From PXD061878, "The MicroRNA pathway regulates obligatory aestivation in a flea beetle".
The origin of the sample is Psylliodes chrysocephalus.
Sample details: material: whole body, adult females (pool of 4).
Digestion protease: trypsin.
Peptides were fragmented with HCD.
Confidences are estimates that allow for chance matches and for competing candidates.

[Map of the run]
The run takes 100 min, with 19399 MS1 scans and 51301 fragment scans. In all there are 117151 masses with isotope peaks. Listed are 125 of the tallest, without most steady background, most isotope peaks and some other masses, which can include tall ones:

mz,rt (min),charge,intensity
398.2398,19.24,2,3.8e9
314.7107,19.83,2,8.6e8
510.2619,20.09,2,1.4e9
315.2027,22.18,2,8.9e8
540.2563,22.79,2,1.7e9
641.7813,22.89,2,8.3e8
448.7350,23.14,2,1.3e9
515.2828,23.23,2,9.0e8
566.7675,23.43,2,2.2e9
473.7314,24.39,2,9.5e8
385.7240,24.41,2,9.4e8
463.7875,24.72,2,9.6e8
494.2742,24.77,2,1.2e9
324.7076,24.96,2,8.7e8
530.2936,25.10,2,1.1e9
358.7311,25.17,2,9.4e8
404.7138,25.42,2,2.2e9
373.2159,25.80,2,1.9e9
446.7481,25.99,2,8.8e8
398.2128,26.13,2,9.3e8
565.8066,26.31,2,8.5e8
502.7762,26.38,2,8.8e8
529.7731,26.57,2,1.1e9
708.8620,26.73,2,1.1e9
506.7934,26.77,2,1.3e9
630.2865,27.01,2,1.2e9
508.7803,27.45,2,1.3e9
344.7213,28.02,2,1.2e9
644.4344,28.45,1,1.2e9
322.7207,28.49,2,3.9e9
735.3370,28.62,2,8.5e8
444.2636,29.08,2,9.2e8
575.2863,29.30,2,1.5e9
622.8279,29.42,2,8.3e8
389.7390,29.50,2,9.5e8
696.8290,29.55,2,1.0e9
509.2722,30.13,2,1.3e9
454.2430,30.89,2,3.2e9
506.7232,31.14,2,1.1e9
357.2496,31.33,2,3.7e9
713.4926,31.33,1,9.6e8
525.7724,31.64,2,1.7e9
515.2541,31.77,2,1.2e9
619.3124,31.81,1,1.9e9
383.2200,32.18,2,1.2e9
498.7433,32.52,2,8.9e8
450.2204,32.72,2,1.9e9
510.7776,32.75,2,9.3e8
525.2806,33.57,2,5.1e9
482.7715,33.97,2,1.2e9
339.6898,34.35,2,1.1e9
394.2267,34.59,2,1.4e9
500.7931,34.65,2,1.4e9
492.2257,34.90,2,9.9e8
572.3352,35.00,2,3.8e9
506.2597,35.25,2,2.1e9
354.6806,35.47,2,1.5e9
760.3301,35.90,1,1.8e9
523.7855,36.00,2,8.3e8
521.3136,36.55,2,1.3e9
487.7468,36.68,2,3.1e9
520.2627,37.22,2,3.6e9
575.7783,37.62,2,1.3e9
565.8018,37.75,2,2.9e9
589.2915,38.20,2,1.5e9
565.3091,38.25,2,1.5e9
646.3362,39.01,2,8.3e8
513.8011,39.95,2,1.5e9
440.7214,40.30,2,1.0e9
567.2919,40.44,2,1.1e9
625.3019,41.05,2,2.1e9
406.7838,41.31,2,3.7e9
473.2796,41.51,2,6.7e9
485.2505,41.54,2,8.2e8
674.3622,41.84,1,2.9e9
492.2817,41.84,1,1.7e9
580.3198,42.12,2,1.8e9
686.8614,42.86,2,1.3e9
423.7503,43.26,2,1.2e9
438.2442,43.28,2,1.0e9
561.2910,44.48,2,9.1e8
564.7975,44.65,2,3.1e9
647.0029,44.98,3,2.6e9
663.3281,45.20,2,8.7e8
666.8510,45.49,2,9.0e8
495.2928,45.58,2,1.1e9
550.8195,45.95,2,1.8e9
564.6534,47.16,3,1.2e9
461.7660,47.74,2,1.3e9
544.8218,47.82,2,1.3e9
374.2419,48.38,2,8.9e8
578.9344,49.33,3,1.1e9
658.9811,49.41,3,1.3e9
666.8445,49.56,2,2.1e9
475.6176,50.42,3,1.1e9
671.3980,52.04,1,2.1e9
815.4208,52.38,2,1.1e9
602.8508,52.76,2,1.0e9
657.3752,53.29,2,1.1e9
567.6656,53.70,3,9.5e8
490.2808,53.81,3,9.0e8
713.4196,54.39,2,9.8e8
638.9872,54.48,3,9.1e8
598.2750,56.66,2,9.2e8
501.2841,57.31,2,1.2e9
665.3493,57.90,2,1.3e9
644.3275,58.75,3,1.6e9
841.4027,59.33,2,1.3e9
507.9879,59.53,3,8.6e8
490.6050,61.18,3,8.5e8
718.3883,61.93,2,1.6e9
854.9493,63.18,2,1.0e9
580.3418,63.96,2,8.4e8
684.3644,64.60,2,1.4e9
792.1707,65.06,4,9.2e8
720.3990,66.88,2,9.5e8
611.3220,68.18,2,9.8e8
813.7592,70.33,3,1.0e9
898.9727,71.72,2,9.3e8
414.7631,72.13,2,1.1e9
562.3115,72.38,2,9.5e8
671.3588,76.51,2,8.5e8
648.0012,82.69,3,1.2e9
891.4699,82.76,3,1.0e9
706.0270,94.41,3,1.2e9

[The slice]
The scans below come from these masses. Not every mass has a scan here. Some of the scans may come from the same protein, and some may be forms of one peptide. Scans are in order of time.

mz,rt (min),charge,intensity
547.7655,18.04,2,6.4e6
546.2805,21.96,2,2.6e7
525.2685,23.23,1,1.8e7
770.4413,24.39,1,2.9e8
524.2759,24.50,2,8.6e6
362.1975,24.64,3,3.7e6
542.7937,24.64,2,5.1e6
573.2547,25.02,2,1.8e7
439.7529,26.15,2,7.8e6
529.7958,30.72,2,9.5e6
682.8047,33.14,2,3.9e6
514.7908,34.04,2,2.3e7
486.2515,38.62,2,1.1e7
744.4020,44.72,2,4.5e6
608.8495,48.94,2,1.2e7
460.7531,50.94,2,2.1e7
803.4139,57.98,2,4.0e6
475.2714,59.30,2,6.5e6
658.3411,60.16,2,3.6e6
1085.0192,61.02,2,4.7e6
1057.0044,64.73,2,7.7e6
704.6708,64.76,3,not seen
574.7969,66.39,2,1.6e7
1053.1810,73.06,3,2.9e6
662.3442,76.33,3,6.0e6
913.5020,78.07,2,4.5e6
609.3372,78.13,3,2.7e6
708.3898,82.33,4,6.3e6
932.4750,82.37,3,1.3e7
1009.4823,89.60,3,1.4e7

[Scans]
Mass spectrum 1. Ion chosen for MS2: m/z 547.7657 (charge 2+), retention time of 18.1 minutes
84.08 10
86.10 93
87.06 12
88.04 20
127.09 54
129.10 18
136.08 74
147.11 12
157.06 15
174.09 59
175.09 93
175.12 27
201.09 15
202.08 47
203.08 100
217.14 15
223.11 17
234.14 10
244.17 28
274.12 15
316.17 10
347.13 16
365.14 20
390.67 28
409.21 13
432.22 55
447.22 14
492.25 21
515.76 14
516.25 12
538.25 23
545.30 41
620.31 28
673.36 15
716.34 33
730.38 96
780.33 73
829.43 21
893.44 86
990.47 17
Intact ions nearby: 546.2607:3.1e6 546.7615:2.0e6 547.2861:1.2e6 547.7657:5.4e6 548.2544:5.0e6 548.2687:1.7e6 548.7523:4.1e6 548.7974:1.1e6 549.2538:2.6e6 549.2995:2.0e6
Likeliest peptide: NSYGQLGAER [0.99]
Labelled peaks: 730.38 [y_7] | 86.10 [Imm-L/I] | 893.44 [y_8] | 136.08 [Imm-Y] | 174.09 [a_2] | 432.22 [y_4] | 202.08 [b_2] | 545.30 [y_5] | 175.12 [y_1] | 365.14 [b_3] | 347.13 [b_3-H2O] | 673.36 [y_6] | 201.09 [int AE] | 87.06 [a_1]
Further peaks fit a co-eluting peptide: AMIC(cam)QTM(ox)PK, charge 2, m/z 548.25; its peaks: 147.11 [y_1] | 203.08 [b_2] | 244.17 [y_2] | 316.17 [b_3] | 492.25 [y_4] | 620.31 [y_5] | 780.33 [y_6]

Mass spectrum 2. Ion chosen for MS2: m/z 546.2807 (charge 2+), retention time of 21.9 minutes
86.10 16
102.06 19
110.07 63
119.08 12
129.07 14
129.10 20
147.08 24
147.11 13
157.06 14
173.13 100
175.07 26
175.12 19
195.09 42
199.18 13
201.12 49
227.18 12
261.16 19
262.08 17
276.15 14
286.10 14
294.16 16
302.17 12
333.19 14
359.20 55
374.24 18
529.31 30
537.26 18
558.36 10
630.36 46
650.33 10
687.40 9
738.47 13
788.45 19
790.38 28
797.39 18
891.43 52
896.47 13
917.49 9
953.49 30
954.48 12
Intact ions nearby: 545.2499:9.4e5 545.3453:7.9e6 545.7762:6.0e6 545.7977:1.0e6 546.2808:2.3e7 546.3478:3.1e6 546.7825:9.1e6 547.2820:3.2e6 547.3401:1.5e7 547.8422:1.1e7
Likeliest peptide: SITC(cam)TGIPSR [0.99]
Labelled peaks: 173.13 [a_2] | 359.20 [y_3] | 891.43 [y_8] | 201.12 [b_2] | 630.36 [y_6] | 529.31 [y_5] | 790.38 [y_7] | 175.12 [y_1] | 262.08 [int TC(cam)] | 86.10 [Imm-L/I] | 302.17 [b_3]

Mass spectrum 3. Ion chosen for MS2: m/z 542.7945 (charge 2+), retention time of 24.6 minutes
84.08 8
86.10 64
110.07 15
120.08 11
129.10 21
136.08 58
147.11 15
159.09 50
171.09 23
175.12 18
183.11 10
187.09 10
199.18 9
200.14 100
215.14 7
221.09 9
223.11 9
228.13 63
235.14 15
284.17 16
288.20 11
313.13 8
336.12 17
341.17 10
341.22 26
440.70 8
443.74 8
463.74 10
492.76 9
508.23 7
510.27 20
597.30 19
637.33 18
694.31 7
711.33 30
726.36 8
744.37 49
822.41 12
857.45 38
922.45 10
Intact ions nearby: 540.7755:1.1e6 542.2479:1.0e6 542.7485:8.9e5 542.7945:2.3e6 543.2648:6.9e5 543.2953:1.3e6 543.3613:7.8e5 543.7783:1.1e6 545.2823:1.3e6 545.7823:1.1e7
Likeliest peptide: NLIFSPEHK [0.99]
Labelled peaks: 200.14 [a_2] | 86.10 [Imm-L/I] | 228.13 [b_2] | 744.37 [y_6] | 857.45 [y_7] | 341.22 [b_3] | 129.10 [y_1-H2O] | 510.27 [y_4] | 597.30 [y_5] | 284.17 [y_2] | 147.11 [y_1] | 110.07 [Imm-H] | 120.08 [Imm-F] | 726.36 [y_6-H2O] | 84.08 [Imm-K-NH3]

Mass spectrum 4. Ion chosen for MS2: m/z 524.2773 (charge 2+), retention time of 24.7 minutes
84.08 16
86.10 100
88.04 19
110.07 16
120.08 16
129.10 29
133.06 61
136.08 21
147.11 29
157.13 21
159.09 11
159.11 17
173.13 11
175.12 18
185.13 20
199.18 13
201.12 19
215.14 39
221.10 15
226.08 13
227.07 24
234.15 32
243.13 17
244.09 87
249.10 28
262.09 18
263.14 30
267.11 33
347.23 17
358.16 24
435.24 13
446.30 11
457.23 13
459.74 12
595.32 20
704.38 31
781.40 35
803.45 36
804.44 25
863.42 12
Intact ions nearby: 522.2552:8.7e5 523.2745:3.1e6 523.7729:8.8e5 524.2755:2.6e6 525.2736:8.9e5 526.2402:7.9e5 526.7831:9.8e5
Likeliest peptide: DQVEEVISK selected as M+1 [0.85]
Labelled peaks: 86.10 [Imm-L/I] | 244.09 [b_2] | 215.14 [y_4-NH3(2+)] | 803.45 [y_7] | 234.15 [y_2] | 704.38 [y_6] | 147.11 [y_1] | 129.10 [y_1-H2O] | 227.07 [b_2-NH3] | 358.16 [int VEE] | 201.12 [int IS] | 88.04 [a_1] | 347.23 [y_3] | 84.08 [Imm-K-NH3] | 226.08 [b_2-H2O] | 457.23 [int VEEV] | 173.13 [int IS-CO] | 446.30 [y_4]

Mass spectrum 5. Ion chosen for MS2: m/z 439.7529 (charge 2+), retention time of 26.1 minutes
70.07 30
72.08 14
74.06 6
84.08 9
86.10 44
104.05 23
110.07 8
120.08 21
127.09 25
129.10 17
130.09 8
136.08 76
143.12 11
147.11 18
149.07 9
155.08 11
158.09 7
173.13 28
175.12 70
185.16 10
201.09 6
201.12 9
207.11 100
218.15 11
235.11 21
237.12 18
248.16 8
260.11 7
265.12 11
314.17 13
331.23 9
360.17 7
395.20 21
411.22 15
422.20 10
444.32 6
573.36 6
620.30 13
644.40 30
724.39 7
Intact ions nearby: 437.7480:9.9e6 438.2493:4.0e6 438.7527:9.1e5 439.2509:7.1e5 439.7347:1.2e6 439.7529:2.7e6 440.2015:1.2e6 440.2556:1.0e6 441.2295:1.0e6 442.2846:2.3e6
Likeliest peptide: AYAEILAK [0.99]
Labelled peaks: 207.11 [a_2] | 136.08 [Imm-Y] | 86.10 [Imm-L/I] | 644.40 [y_6] | 235.11 [b_2] | 147.11 [y_1] | 129.10 [y_1-H2O] | 314.17 [int AEI] | 218.15 [y_2] | 331.23 [y_3] | 84.08 [Imm-K-NH3] | 201.12 [y_2-NH3] | 130.09 [y_1-NH3] | 573.36 [y_5] | 201.09 [int AE] | 444.32 [y_4]

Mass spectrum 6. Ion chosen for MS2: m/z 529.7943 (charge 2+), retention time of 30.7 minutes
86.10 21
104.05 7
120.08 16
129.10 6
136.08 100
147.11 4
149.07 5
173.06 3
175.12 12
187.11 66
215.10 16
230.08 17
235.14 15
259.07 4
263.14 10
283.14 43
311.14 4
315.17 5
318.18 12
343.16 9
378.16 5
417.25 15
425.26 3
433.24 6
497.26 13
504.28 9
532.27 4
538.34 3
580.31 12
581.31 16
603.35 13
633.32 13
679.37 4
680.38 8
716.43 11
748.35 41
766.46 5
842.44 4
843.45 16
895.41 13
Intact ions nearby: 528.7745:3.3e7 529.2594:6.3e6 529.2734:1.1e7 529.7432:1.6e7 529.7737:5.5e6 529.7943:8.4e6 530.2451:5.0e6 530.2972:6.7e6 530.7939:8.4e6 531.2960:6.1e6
Likeliest peptide: DGGLLVAGTGAK [0.95]
Labelled peaks: 86.10 [Imm-L/I] | 230.08 [b_3] | 603.35 [y_7] | 716.43 [y_8] | 504.28 [y_6] | 343.16 [b_4] | 129.10 [y_1-H2O] | 433.24 [y_5] | 315.17 [a_4] | 147.11 [y_1] | 173.06 [b_2]
Further peaks fit a co-eluting peptide: YFDTDLER, charge 2, m/z 529.74; its peaks: 175.12 [y_1] | 311.14 [b_2] | 417.25 [y_3] | 532.27 [y_4] | 633.32 [y_5] | 748.35 [y_6] | 895.41 [y_7]

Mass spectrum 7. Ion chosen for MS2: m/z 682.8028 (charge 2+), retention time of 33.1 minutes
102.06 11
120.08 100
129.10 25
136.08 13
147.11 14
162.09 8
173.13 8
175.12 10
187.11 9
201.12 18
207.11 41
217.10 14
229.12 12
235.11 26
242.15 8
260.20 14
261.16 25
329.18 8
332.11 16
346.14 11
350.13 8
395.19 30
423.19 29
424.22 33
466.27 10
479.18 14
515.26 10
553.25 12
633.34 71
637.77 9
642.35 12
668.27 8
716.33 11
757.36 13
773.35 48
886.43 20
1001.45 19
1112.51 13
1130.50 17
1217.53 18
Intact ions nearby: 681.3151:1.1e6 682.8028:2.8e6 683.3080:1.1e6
Likeliest peptide: FSEDLGYEYNK [0.99]
Labelled peaks: 120.08 [Imm-F] | 773.35 [y_6] | 207.11 [a_2] | 424.22 [y_3] | 235.11 [b_2] | 261.16 [y_2] | 129.10 [y_1-H2O] | 886.43 [y_7] | 1001.45 [y_8] | 201.12 [int DL-CO] | 1217.53 [y_10] | 1130.50 [y_9] | 332.11 [int SED] | 217.10 [b_2-H2O] | 479.18 [b_4] | 147.11 [y_1] | 136.08 [Imm-Y] | 229.12 [int DL] | 553.25 [y_4] | 716.33 [y_5] | 102.06 [Imm-E] | 346.14 [b_3-H2O] | 350.13 [int GYE]

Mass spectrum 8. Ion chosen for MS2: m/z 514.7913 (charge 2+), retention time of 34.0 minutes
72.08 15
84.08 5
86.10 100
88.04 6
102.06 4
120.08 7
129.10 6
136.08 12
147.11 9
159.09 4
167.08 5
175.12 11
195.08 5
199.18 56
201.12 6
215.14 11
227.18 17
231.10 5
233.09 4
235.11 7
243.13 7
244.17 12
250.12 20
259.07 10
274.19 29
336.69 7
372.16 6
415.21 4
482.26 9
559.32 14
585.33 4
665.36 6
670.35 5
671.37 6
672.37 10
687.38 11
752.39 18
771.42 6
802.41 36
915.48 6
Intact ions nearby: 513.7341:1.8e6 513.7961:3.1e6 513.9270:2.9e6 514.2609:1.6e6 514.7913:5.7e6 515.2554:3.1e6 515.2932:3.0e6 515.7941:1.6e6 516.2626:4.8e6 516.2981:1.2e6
Likeliest peptide: LLDQGLDVR [0.99]
Labelled peaks: 86.10 [Imm-L/I] | 199.18 [a_2] | 802.41 [y_7] | 274.19 [y_2] | 227.18 [b_2] | 72.08 [Imm-V] | 559.32 [y_5] | 175.12 [y_1] | 687.38 [y_6] | 88.04 [Imm-D] | 915.48 [y_8] | 670.35 [y_6-NH3]

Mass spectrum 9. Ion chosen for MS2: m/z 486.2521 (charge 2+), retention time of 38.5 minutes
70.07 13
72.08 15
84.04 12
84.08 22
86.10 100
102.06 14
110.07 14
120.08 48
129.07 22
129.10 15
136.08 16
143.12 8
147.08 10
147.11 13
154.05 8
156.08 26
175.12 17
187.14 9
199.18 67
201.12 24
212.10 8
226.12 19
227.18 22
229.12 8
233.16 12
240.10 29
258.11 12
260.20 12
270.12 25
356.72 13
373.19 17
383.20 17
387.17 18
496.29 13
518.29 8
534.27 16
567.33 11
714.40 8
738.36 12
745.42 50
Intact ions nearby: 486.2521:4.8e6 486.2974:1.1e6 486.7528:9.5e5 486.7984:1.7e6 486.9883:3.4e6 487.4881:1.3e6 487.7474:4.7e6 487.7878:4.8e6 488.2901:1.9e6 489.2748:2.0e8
Likeliest peptide: EQFALLNH [0.99]
Labelled peaks: 86.10 [Imm-L/I] | 199.18 [int LL-CO] | 120.08 [Imm-F] | 240.10 [b_2-H2O] | 156.08 [y_1] | 270.12 [y_2] | 227.18 [int LL] | 387.17 [b_3-H2O] | 383.20 [y_3] | 110.07 [Imm-H] | 102.06 [a_1] | 496.29 [y_4] | 84.04 [Imm-E-H2O] | 258.11 [b_2] | 567.33 [y_5] | 714.40 [y_6]

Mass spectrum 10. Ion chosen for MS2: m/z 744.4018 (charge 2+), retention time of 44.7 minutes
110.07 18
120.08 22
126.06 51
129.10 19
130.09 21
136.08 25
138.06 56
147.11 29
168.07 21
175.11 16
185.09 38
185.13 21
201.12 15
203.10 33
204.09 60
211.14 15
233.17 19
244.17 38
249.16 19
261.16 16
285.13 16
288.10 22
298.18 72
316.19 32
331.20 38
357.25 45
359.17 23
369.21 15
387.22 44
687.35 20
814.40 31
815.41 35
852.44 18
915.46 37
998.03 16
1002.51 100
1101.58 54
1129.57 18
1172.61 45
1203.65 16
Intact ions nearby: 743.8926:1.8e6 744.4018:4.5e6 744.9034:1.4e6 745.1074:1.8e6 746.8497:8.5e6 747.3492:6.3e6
Likeliest peptide: TTLAVSENDILSPK [0.99]
Labelled peaks: 1002.51 [y_9] | 298.18 [b_3-H2O] | 1101.58 [y_10] | 1172.61 [y_11] | 387.22 [b_4] | 244.17 [y_2] | 185.09 [b_2-H2O] | 331.20 [y_3] | 203.10 [b_2] | 316.19 [b_3] | 147.11 [y_1] | 130.09 [y_1-NH3] | 185.13 [int LA] | 129.10 [y_1-H2O] | 175.11 [a_2] | 201.12 [int LS] | 369.21 [b_4-H2O]

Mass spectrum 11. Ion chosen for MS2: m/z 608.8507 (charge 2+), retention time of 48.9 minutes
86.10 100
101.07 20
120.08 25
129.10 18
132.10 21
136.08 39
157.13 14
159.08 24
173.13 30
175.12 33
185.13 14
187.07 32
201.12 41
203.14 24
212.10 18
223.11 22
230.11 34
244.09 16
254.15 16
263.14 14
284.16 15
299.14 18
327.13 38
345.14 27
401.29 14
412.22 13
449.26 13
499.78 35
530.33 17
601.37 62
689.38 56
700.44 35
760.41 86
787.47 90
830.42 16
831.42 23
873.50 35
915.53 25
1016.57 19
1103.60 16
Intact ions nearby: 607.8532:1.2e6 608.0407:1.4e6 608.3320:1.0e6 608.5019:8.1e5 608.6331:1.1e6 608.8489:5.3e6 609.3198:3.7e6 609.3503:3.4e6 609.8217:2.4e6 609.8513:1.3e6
Likeliest peptide: LSTQSVAELLR [0.99]
Labelled peaks: 86.10 [Imm-L/I] | 787.47 [y_7] | 601.37 [y_5] | 201.12 [b_2] | 499.78 [y_9-H2O(2+)] | 700.44 [y_6] | 230.11 [int TQ] | 175.12 [y_1] | 173.13 [a_2] | 915.53 [y_8] | 101.07 [Imm-Q] | 1016.57 [y_9] | 212.10 [int TQ-H2O] | 530.33 [y_4] | 1103.60 [y_10] | 284.16 [b_3-H2O] | 401.29 [y_3] | 412.22 [b_4-H2O] | 449.26 [y_8-H2O(2+)]

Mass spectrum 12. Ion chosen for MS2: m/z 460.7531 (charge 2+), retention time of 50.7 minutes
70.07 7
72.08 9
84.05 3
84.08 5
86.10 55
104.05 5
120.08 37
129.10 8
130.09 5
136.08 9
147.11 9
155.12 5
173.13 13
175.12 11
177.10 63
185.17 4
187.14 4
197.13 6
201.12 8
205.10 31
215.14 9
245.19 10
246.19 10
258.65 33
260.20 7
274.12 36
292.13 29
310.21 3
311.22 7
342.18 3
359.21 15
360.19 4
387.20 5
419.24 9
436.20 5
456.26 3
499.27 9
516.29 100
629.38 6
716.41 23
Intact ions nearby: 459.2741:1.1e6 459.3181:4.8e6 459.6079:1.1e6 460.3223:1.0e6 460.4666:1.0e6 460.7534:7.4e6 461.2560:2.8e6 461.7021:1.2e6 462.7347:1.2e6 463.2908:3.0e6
Likeliest peptide: GFSLPPFR [0.99]
Labelled peaks: 516.29 [y_4] | 177.10 [a_2] | 86.10 [Imm-L/I] | 120.08 [Imm-F] | 274.12 [b_3-H2O] | 258.65 [y_4(2+)] | 205.10 [b_2] | 292.13 [b_3] | 716.41 [y_6] | 173.13 [int SL-CO] | 175.12 [y_1] | 499.27 [y_4-NH3] | 419.24 [y_3] | 201.12 [int SL] | 70.07 [Imm-P] | 629.38 [y_5] | 387.20 [b_4-H2O] | 342.18 [int PPF]

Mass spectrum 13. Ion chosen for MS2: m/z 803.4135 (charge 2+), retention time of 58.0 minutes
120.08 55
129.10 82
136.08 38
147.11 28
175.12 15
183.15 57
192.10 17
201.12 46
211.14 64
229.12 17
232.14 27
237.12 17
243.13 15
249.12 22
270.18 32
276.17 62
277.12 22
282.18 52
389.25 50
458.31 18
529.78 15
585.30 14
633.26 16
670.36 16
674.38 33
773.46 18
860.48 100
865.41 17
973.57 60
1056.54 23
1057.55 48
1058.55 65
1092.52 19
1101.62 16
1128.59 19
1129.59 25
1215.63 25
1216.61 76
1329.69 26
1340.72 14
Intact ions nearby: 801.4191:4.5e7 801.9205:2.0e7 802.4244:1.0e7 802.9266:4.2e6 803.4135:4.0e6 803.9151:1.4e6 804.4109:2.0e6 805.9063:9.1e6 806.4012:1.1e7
Likeliest peptide: FENNQISVTDLIGR [0.99]
Labelled peaks: 860.48 [y_8] | 973.57 [y_9] | 120.08 [Imm-F] | 674.38 [y_6] | 232.14 [y_2] | 249.12 [a_2] | 277.12 [b_2] | 458.31 [y_4] | 773.46 [y_7] | 633.26 [b_5] | 1101.62 [y_10] | 175.12 [y_1]

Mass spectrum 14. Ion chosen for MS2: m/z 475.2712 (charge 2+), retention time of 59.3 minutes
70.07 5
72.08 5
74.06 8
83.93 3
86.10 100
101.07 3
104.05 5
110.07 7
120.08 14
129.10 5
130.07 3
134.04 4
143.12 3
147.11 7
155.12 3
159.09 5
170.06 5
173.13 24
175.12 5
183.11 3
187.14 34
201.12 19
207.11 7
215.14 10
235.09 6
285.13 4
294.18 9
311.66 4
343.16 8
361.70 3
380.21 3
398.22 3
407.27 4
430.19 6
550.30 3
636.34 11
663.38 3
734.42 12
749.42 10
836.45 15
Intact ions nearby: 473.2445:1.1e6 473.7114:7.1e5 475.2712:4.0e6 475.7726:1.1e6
Likeliest peptide: LSINDIFK [0.99]
Labelled peaks: 86.10 [Imm-L/I] | 173.13 [a_2] | 201.12 [b_2] | 836.45 [y_7] | 120.08 [Imm-F] | 636.34 [y_5] | 749.42 [y_6] | 294.18 [y_2] | 343.16 [int IND] | 147.11 [y_1] | 430.19 [int SIND] | 129.10 [y_1-H2O] | 407.27 [y_3] | 183.11 [b_2-H2O]

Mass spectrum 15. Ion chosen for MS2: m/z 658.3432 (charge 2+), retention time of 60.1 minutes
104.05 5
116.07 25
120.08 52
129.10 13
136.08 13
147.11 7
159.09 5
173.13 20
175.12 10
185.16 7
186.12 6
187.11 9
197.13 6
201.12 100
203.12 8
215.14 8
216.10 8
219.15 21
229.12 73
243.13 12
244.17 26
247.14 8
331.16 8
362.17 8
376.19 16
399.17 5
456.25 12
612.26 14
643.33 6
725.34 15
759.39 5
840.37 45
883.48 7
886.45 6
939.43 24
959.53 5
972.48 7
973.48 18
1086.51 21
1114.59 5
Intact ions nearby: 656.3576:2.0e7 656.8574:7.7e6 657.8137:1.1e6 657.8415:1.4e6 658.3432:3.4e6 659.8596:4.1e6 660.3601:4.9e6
Likeliest peptide: DLISSGVWPDPK selected as M+2 [0.75]
Labelled peaks: 201.12 [a_2] | 229.12 [b_2] | 244.17 [y_2] | 973.48 [y_9 isotope] | 129.10 [y_1-H2O] | 456.25 [y_4] | 331.16 [int SSGV] | 147.11 [y_1] | 972.48 [y_9] | 159.09 [Imm-W] | 399.17 [int WPD]

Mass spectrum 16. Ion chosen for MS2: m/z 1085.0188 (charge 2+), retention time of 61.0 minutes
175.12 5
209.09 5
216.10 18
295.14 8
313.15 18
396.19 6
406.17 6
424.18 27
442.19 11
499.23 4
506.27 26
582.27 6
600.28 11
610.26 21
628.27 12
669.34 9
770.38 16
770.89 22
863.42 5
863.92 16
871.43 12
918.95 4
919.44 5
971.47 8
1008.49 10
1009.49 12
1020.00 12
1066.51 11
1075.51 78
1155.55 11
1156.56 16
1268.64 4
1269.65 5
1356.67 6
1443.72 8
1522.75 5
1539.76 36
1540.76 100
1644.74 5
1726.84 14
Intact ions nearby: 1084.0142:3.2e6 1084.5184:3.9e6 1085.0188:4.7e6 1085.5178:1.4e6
Likeliest peptide: no reliable match
Several fragments fit a peptide of similar m/z: EPSQWPSSIFHTTYPFSR, charge 2, m/z 1084.02; its peaks: 175.12 [y_1] | 442.19 [b_4] | 506.27 [y_4] | 628.27 [b_5] | 669.34 [y_5] | 770.38 [y_6] | 871.43 [y_7] | 1008.49 [y_8] | 1155.55 [y_9] | 1268.64 [y_10] | 1539.76 [y_13]

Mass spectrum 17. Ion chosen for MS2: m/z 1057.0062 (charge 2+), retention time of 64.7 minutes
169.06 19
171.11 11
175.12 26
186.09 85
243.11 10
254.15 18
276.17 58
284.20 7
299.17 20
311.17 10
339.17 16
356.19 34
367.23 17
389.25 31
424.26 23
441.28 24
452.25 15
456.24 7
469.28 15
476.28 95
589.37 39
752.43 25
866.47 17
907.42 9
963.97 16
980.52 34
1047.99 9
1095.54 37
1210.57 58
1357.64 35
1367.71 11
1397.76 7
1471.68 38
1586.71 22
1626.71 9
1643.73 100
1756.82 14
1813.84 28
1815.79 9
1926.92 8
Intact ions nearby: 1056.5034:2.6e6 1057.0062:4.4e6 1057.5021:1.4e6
Likeliest peptide: GQLGLGDNFDDNNYLSITR selected as M+1 [0.99]
Labelled peaks: 1643.73 [y_14] | 476.28 [y_4] | 186.09 [b_2] | 1210.57 [y_10] | 276.17 [y_2] | 589.37 [y_5] | 1471.68 [y_12] | 1095.54 [y_9] | 1357.64 [y_11] | 356.19 [b_4] | 980.52 [y_8] | 389.25 [y_3] | 1813.84 [y_16] | 175.12 [y_1] | 752.43 [y_6] | 441.28 [a_5] | 1586.71 [y_13] | 299.17 [b_3] | 169.06 [b_2-NH3] | 866.47 [y_7] | 339.17 [b_4-NH3] | 963.97 [y_17(2+)] | 469.28 [b_5] | 452.25 [b_5-NH3] | 1756.82 [y_15] | 171.11 [int LG] | 1047.99 [parent-NH3(2+)] | 1626.71 [y_14-NH3] | 907.42 [y_16(2+)] | 1926.92 [y_17] | 284.20 [int LGL]

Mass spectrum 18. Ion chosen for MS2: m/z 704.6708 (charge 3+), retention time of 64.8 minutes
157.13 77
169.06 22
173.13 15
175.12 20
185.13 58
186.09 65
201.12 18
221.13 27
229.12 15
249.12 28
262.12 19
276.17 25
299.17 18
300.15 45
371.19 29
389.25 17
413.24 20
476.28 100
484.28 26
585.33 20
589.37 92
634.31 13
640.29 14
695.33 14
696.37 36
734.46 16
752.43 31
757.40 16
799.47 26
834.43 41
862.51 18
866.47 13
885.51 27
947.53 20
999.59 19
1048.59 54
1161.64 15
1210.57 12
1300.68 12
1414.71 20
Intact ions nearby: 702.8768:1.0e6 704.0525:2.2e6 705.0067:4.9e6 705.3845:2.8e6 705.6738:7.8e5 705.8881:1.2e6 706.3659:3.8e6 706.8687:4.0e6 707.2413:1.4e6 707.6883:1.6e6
Likeliest peptide: GQLGLGDNFDDNNYLSITR [0.99]
Labelled peaks: 476.28 [y_4] | 589.37 [y_5] | 186.09 [b_2] | 752.43 [y_6] | 276.17 [y_2] | 169.06 [b_2-NH3] | 175.12 [y_1] | 299.17 [b_3] | 389.25 [y_3] | 866.47 [y_7] | 1210.57 [y_10]

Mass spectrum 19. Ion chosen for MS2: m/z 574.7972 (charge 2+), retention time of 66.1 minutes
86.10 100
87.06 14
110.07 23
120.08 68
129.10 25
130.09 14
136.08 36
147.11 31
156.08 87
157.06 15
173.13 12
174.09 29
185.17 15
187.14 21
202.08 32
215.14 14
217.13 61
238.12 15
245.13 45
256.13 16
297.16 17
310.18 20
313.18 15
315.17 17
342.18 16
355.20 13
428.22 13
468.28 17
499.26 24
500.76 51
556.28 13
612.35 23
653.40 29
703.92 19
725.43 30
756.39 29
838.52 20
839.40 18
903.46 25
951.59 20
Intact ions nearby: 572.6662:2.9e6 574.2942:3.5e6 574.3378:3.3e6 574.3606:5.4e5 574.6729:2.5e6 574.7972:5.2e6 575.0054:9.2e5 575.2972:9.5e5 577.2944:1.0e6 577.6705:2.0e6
Likeliest peptide: FPFSDVLSVH selected as M+1 [0.99]
Labelled peaks: 86.10 [Imm-L/I] | 156.08 [y_1] | 120.08 [Imm-F] | 217.13 [a_2] | 500.76 [y_9(2+)] | 245.13 [b_2] | 756.39 [y_7] | 903.46 [y_8] | 110.07 [Imm-H] | 342.18 [y_3]

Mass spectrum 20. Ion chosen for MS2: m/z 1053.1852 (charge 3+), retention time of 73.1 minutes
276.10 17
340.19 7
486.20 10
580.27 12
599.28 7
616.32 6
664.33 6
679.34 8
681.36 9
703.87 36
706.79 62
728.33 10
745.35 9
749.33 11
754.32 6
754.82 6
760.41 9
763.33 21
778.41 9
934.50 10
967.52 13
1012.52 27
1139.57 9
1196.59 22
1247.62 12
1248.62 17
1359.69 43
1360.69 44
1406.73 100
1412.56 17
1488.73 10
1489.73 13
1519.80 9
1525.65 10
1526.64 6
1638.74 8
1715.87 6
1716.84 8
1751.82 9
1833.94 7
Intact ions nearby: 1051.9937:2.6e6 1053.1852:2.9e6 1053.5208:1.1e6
Likeliest peptide: YNC(cam)TEDKVDTADIIIPIGGDGTYLLASSR [0.90]
Labelled peaks: 1406.73 [y_14] | 706.79 [b_12(2+)] | 1360.69 [y_26(2+)] | 703.87 [y_14(2+)] | 1196.59 [y_12] | 763.33 [b_13(2+)] | 1412.56 [b_12] | 967.52 [y_9] | 1488.73 [y_28-H2O(2+)] | 1525.65 [b_13] | 1751.82 [b_15] | 760.41 [y_15(2+)] | 1139.57 [y_11] | 1519.80 [y_15] | 1638.74 [b_14] | 754.82 [b_13-NH3(2+)] | 754.32 [b_13-H2O(2+)]

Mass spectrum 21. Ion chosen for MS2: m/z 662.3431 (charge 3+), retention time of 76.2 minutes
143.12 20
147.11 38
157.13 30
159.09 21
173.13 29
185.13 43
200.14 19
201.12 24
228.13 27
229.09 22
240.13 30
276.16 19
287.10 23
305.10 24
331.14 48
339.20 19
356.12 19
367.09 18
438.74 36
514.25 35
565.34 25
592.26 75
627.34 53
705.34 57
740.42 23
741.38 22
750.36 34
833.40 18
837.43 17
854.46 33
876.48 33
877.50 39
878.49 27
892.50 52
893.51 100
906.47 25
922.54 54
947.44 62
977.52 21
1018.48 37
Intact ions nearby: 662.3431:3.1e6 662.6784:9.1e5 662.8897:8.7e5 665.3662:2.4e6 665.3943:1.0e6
Likeliest peptide: IAAEELINLANQLSNDEK [0.99]
Labelled peaks: 592.26 [y_5] | 947.44 [y_8] | 705.34 [y_6] | 627.34 [b_6] | 185.13 [b_2] | 147.11 [y_1] | 1018.48 [y_9] | 514.25 [b_5] | 854.46 [b_8] | 157.13 [a_2] | 740.42 [b_7] | 276.16 [y_2] | 833.40 [y_7] | 837.43 [b_8-NH3]

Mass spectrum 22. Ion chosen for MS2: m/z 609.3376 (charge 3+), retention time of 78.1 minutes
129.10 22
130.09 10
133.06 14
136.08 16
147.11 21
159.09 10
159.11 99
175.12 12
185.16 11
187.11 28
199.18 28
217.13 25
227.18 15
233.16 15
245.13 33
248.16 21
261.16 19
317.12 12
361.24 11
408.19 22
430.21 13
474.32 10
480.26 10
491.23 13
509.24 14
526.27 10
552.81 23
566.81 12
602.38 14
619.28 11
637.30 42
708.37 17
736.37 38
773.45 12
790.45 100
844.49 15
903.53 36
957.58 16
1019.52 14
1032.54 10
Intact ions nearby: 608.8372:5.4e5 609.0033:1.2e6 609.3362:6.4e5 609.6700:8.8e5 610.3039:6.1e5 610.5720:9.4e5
Likeliest peptide: SVPFYTQVLGMQLLTK selected as M+1 [0.99]
Labelled peaks: 790.45 [y_7] | 159.11 [a_2] | 637.30 [int PFYTQ] | 736.37 [int PFYTQV] | 903.53 [y_8] | 245.13 [int PF] | 187.11 [b_2] | 199.18 [int LL-CO] | 217.13 [int PF-CO] | 408.19 [int PFY] | 129.10 [y_1-H2O] | 147.11 [y_1] | 248.16 [y_2] | 136.08 [Imm-Y] | 227.18 [int LL] | 509.24 [int PFYT] | 602.38 [y_5] | 430.21 [int LGMQ] | 317.12 [int GMQ] | 361.24 [y_3] | 130.09 [y_1-NH3] | 474.32 [y_4]

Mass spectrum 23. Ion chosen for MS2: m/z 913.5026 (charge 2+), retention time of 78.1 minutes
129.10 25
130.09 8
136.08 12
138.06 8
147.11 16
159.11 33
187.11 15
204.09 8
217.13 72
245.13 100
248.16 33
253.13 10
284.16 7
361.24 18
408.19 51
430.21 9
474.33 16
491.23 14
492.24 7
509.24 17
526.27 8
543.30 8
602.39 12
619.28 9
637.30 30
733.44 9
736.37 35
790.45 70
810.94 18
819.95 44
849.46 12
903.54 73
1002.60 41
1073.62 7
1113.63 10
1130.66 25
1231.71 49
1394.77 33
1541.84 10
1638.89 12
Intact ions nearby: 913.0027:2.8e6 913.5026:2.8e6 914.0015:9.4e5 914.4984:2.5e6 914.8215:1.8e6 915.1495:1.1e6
Likeliest peptide: SVPFYTQVLGMQLLTK selected as M+1 [0.99]
Labelled peaks: 245.13 [int PF] | 903.54 [y_8] | 217.13 [int PF-CO] | 790.45 [y_7] | 408.19 [int PFY] | 1231.71 [y_11] | 819.95 [y_14(2+)] | 1002.60 [y_9] | 736.37 [int PFYTQV] | 159.11 [a_2] | 1394.77 [y_12] | 248.16 [y_2] | 637.30 [int PFYTQ] | 129.10 [y_1-H2O] | 1130.66 [y_10] | 361.24 [y_3] | 810.94 [y_14-H2O(2+)] | 509.24 [int PFYT] | 147.11 [y_1] | 474.33 [y_4] | 187.11 [b_2] | 1638.89 [y_14] | 136.08 [Imm-Y] | 602.39 [y_5] | 1113.63 [y_10-NH3] | 1541.84 [y_13] | 430.21 [int LGMQ] | 130.09 [y_1-NH3] | 492.24 [int YTQV] | 284.16 [b_3]

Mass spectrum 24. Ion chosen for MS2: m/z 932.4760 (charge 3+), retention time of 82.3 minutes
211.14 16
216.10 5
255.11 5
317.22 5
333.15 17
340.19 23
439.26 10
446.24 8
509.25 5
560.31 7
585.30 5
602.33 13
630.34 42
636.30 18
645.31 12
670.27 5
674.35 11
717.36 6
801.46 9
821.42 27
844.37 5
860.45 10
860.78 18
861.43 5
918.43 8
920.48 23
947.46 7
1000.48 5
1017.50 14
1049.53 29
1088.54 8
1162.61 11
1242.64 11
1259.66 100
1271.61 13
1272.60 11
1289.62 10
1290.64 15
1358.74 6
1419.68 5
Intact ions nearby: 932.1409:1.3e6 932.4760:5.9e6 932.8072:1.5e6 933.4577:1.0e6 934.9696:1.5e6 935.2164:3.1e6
Likeliest peptide: FGQLGVDSNVANSFVPLEVFNNEGLK selected as M+1 [0.99]
Labelled peaks: 1259.66 [y_11] | 630.34 [y_11(2+)] | 1049.53 [y_9] | 821.42 [y_7] | 920.48 [y_8] | 340.19 [int PLE] | 333.15 [b_3] | 211.14 [int PL] | 1017.50 [b_10] | 602.33 [b_6] | 1271.61 [b_13-H2O] | 1272.60 [b_13-NH3] | 674.35 [y_6] | 1162.61 [y_10] | 1242.64 [y_11-NH3] | 1289.62 [b_13] | 439.26 [int VPLE] | 1088.54 [b_11] | 446.24 [b_4] | 918.43 [b_9] | 560.31 [y_5] | 717.36 [b_7] | 1358.74 [y_12] | 585.30 [b_6-NH3] | 1000.48 [b_10-NH3] | 317.22 [y_3]

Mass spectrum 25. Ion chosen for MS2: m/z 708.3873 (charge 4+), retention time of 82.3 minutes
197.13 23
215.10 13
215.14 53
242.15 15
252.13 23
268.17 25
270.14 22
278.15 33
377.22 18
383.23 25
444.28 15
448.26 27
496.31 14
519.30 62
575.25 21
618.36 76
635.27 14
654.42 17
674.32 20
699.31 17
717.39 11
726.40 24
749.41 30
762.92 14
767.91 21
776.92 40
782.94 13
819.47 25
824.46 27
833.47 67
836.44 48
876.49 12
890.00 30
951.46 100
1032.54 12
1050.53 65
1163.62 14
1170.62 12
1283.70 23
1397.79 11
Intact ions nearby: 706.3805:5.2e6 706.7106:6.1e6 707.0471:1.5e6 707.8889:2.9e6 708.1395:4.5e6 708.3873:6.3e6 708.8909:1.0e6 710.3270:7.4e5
Likeliest peptide: LTAYELVHDKIPATLIVDSMVAAVMK selected as M+2 [0.99]
Labelled peaks: 951.46 [y_9] | 618.36 [y_6] | 833.47 [b_15(2+)] | 1050.53 [y_10] | 519.30 [y_5] | 215.14 [b_2] | 836.44 [y_8] | 776.92 [b_14(2+)] | 278.15 [y_2] | 749.41 [y_7] | 890.00 [b_16(2+)] | 448.26 [y_4] | 824.46 [b_15-H2O(2+)] | 383.23 [int IPAT] | 268.17 [b_3-H2O] | 726.40 [b_13(2+)] | 197.13 [b_2-H2O] | 252.13 [int PAT-H2O] | 1283.70 [b_11] | 270.14 [int PAT] | 767.91 [b_14-H2O(2+)] | 377.22 [y_3] | 242.15 [int VAA] | 1163.62 [y_11] | 496.31 [int PATLI] | 215.10 [int VD] | 1170.62 [b_10] | 717.39 [b_13-H2O(2+)]

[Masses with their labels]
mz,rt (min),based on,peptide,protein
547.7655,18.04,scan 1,NSYGQLGAER,RCC1-like domain-containing protein (A0A9P0DBI9)
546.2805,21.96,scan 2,SITC(cam)TGIPSR,RCC1-like domain-containing protein (A0A9P0DBI9)
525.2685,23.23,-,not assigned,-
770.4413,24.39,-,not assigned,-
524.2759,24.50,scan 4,DQVEEVISK selected as M+1,-
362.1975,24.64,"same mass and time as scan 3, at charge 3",NLIFSPEHK,NAD(+) kinase (A0A9P0DDV8)
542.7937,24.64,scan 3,NLIFSPEHK,NAD(+) kinase (A0A9P0DDV8)
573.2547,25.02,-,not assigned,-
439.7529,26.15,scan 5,AYAEILAK,Uncharacterized protein (A0A9P0CP72)
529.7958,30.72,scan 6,DGGLLVAGTGAK,RCC1-like domain-containing protein (A0A9P0DBI9)
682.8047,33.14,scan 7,FSEDLGYEYNK,Uncharacterized protein (A0A9P0CP72)
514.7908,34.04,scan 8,LLDQGLDVR,Dehydrogenase/reductase SDR family member 4 (A0A9P0CM38)
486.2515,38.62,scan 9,EQFALLNH,Methylthioribose-1-phosphate isomerase (A0A9P0D2R9)
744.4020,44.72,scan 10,TTLAVSENDILSPK,NAD(+) kinase (A0A9P0DDV8)
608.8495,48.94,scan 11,LSTQSVAELLR,NAD(+) kinase (A0A9P0DDV8)
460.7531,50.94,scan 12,GFSLPPFR,NAD(+) kinase (A0A9P0DDV8)
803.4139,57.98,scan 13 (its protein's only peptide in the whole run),FENNQISVTDLIGR,superoxide dismutase (A0A9P0GI50) (rests on one peptide)
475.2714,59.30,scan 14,LSINDIFK,Tr-type G domain-containing protein (A0A9P0DA96)
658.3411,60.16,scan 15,DLISSGVWPDPK selected as M+2 (uncertain),"NAD(+) kinase (A0A9P0DDV8), if the peptide is right"
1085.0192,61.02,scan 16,not assigned,-
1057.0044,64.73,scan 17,GQLGLGDNFDDNNYLSITR selected as M+1,RCC1-like domain-containing protein (A0A9P0DBI9)
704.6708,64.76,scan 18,GQLGLGDNFDDNNYLSITR,RCC1-like domain-containing protein (A0A9P0DBI9)
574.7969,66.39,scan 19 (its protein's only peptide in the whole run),FPFSDVLSVH selected as M+1,LanC-like protein 3 homolog (A0A9P0D7W3) (rests on one peptide)
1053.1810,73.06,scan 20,YNC(cam)TEDKVDTADIIIPIGGDGTYLLASSR,NAD(+) kinase (A0A9P0DDV8)
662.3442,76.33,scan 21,IAAEELINLANQLSNDEK,Methylthioribose-1-phosphate isomerase (A0A9P0D2R9)
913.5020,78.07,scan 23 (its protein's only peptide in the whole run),SVPFYTQVLGMQLLTK selected as M+1,lactoylglutathione lyase (A0A9P0G8V7) (rests on one peptide)
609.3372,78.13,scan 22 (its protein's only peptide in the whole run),SVPFYTQVLGMQLLTK selected as M+1,lactoylglutathione lyase (A0A9P0G8V7) (rests on one peptide)
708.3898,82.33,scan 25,LTAYELVHDKIPATLIVDSMVAAVMK selected as M+2,Methylthioribose-1-phosphate isomerase (A0A9P0D2R9)
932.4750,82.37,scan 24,FGQLGVDSNVANSFVPLEVFNNEGLK selected as M+1,RCC1-like domain-containing protein (A0A9P0DBI9)
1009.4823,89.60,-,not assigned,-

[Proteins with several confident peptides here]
- Scans 1, 2, 6, 17, 18 and 24: 5 peptides of RCC1-like domain-containing protein (PSYICH_LOCUS13160, A0A9P0DBI9). These scans cover residues 126-135, 162-192, 226-251 and 275-284 of its 364 residues.
- Scans 3, 10, 11, 12 and 20: 5 peptides of NAD(+) kinase (PSYICH_LOCUS14739, A0A9P0DDV8). These scans cover residues 107-135, 189-202, 209-216, 280-290 and 314-322 of its 396 residues. Scan 15 may belong here too.
- Scans 5 and 7: 2 peptides of Uncharacterized protein (PSYICH_LOCUS4182, A0A9P0CP72). These scans cover residues 67-74 and 216-226 of its 318 residues.
- Scans 9, 21 and 25: 3 peptides of Methylthioribose-1-phosphate isomerase (PSYICH_LOCUS11207, A0A9P0D2R9). These scans cover residues 97-114, 209-234 and 348-355 of its 355 residues.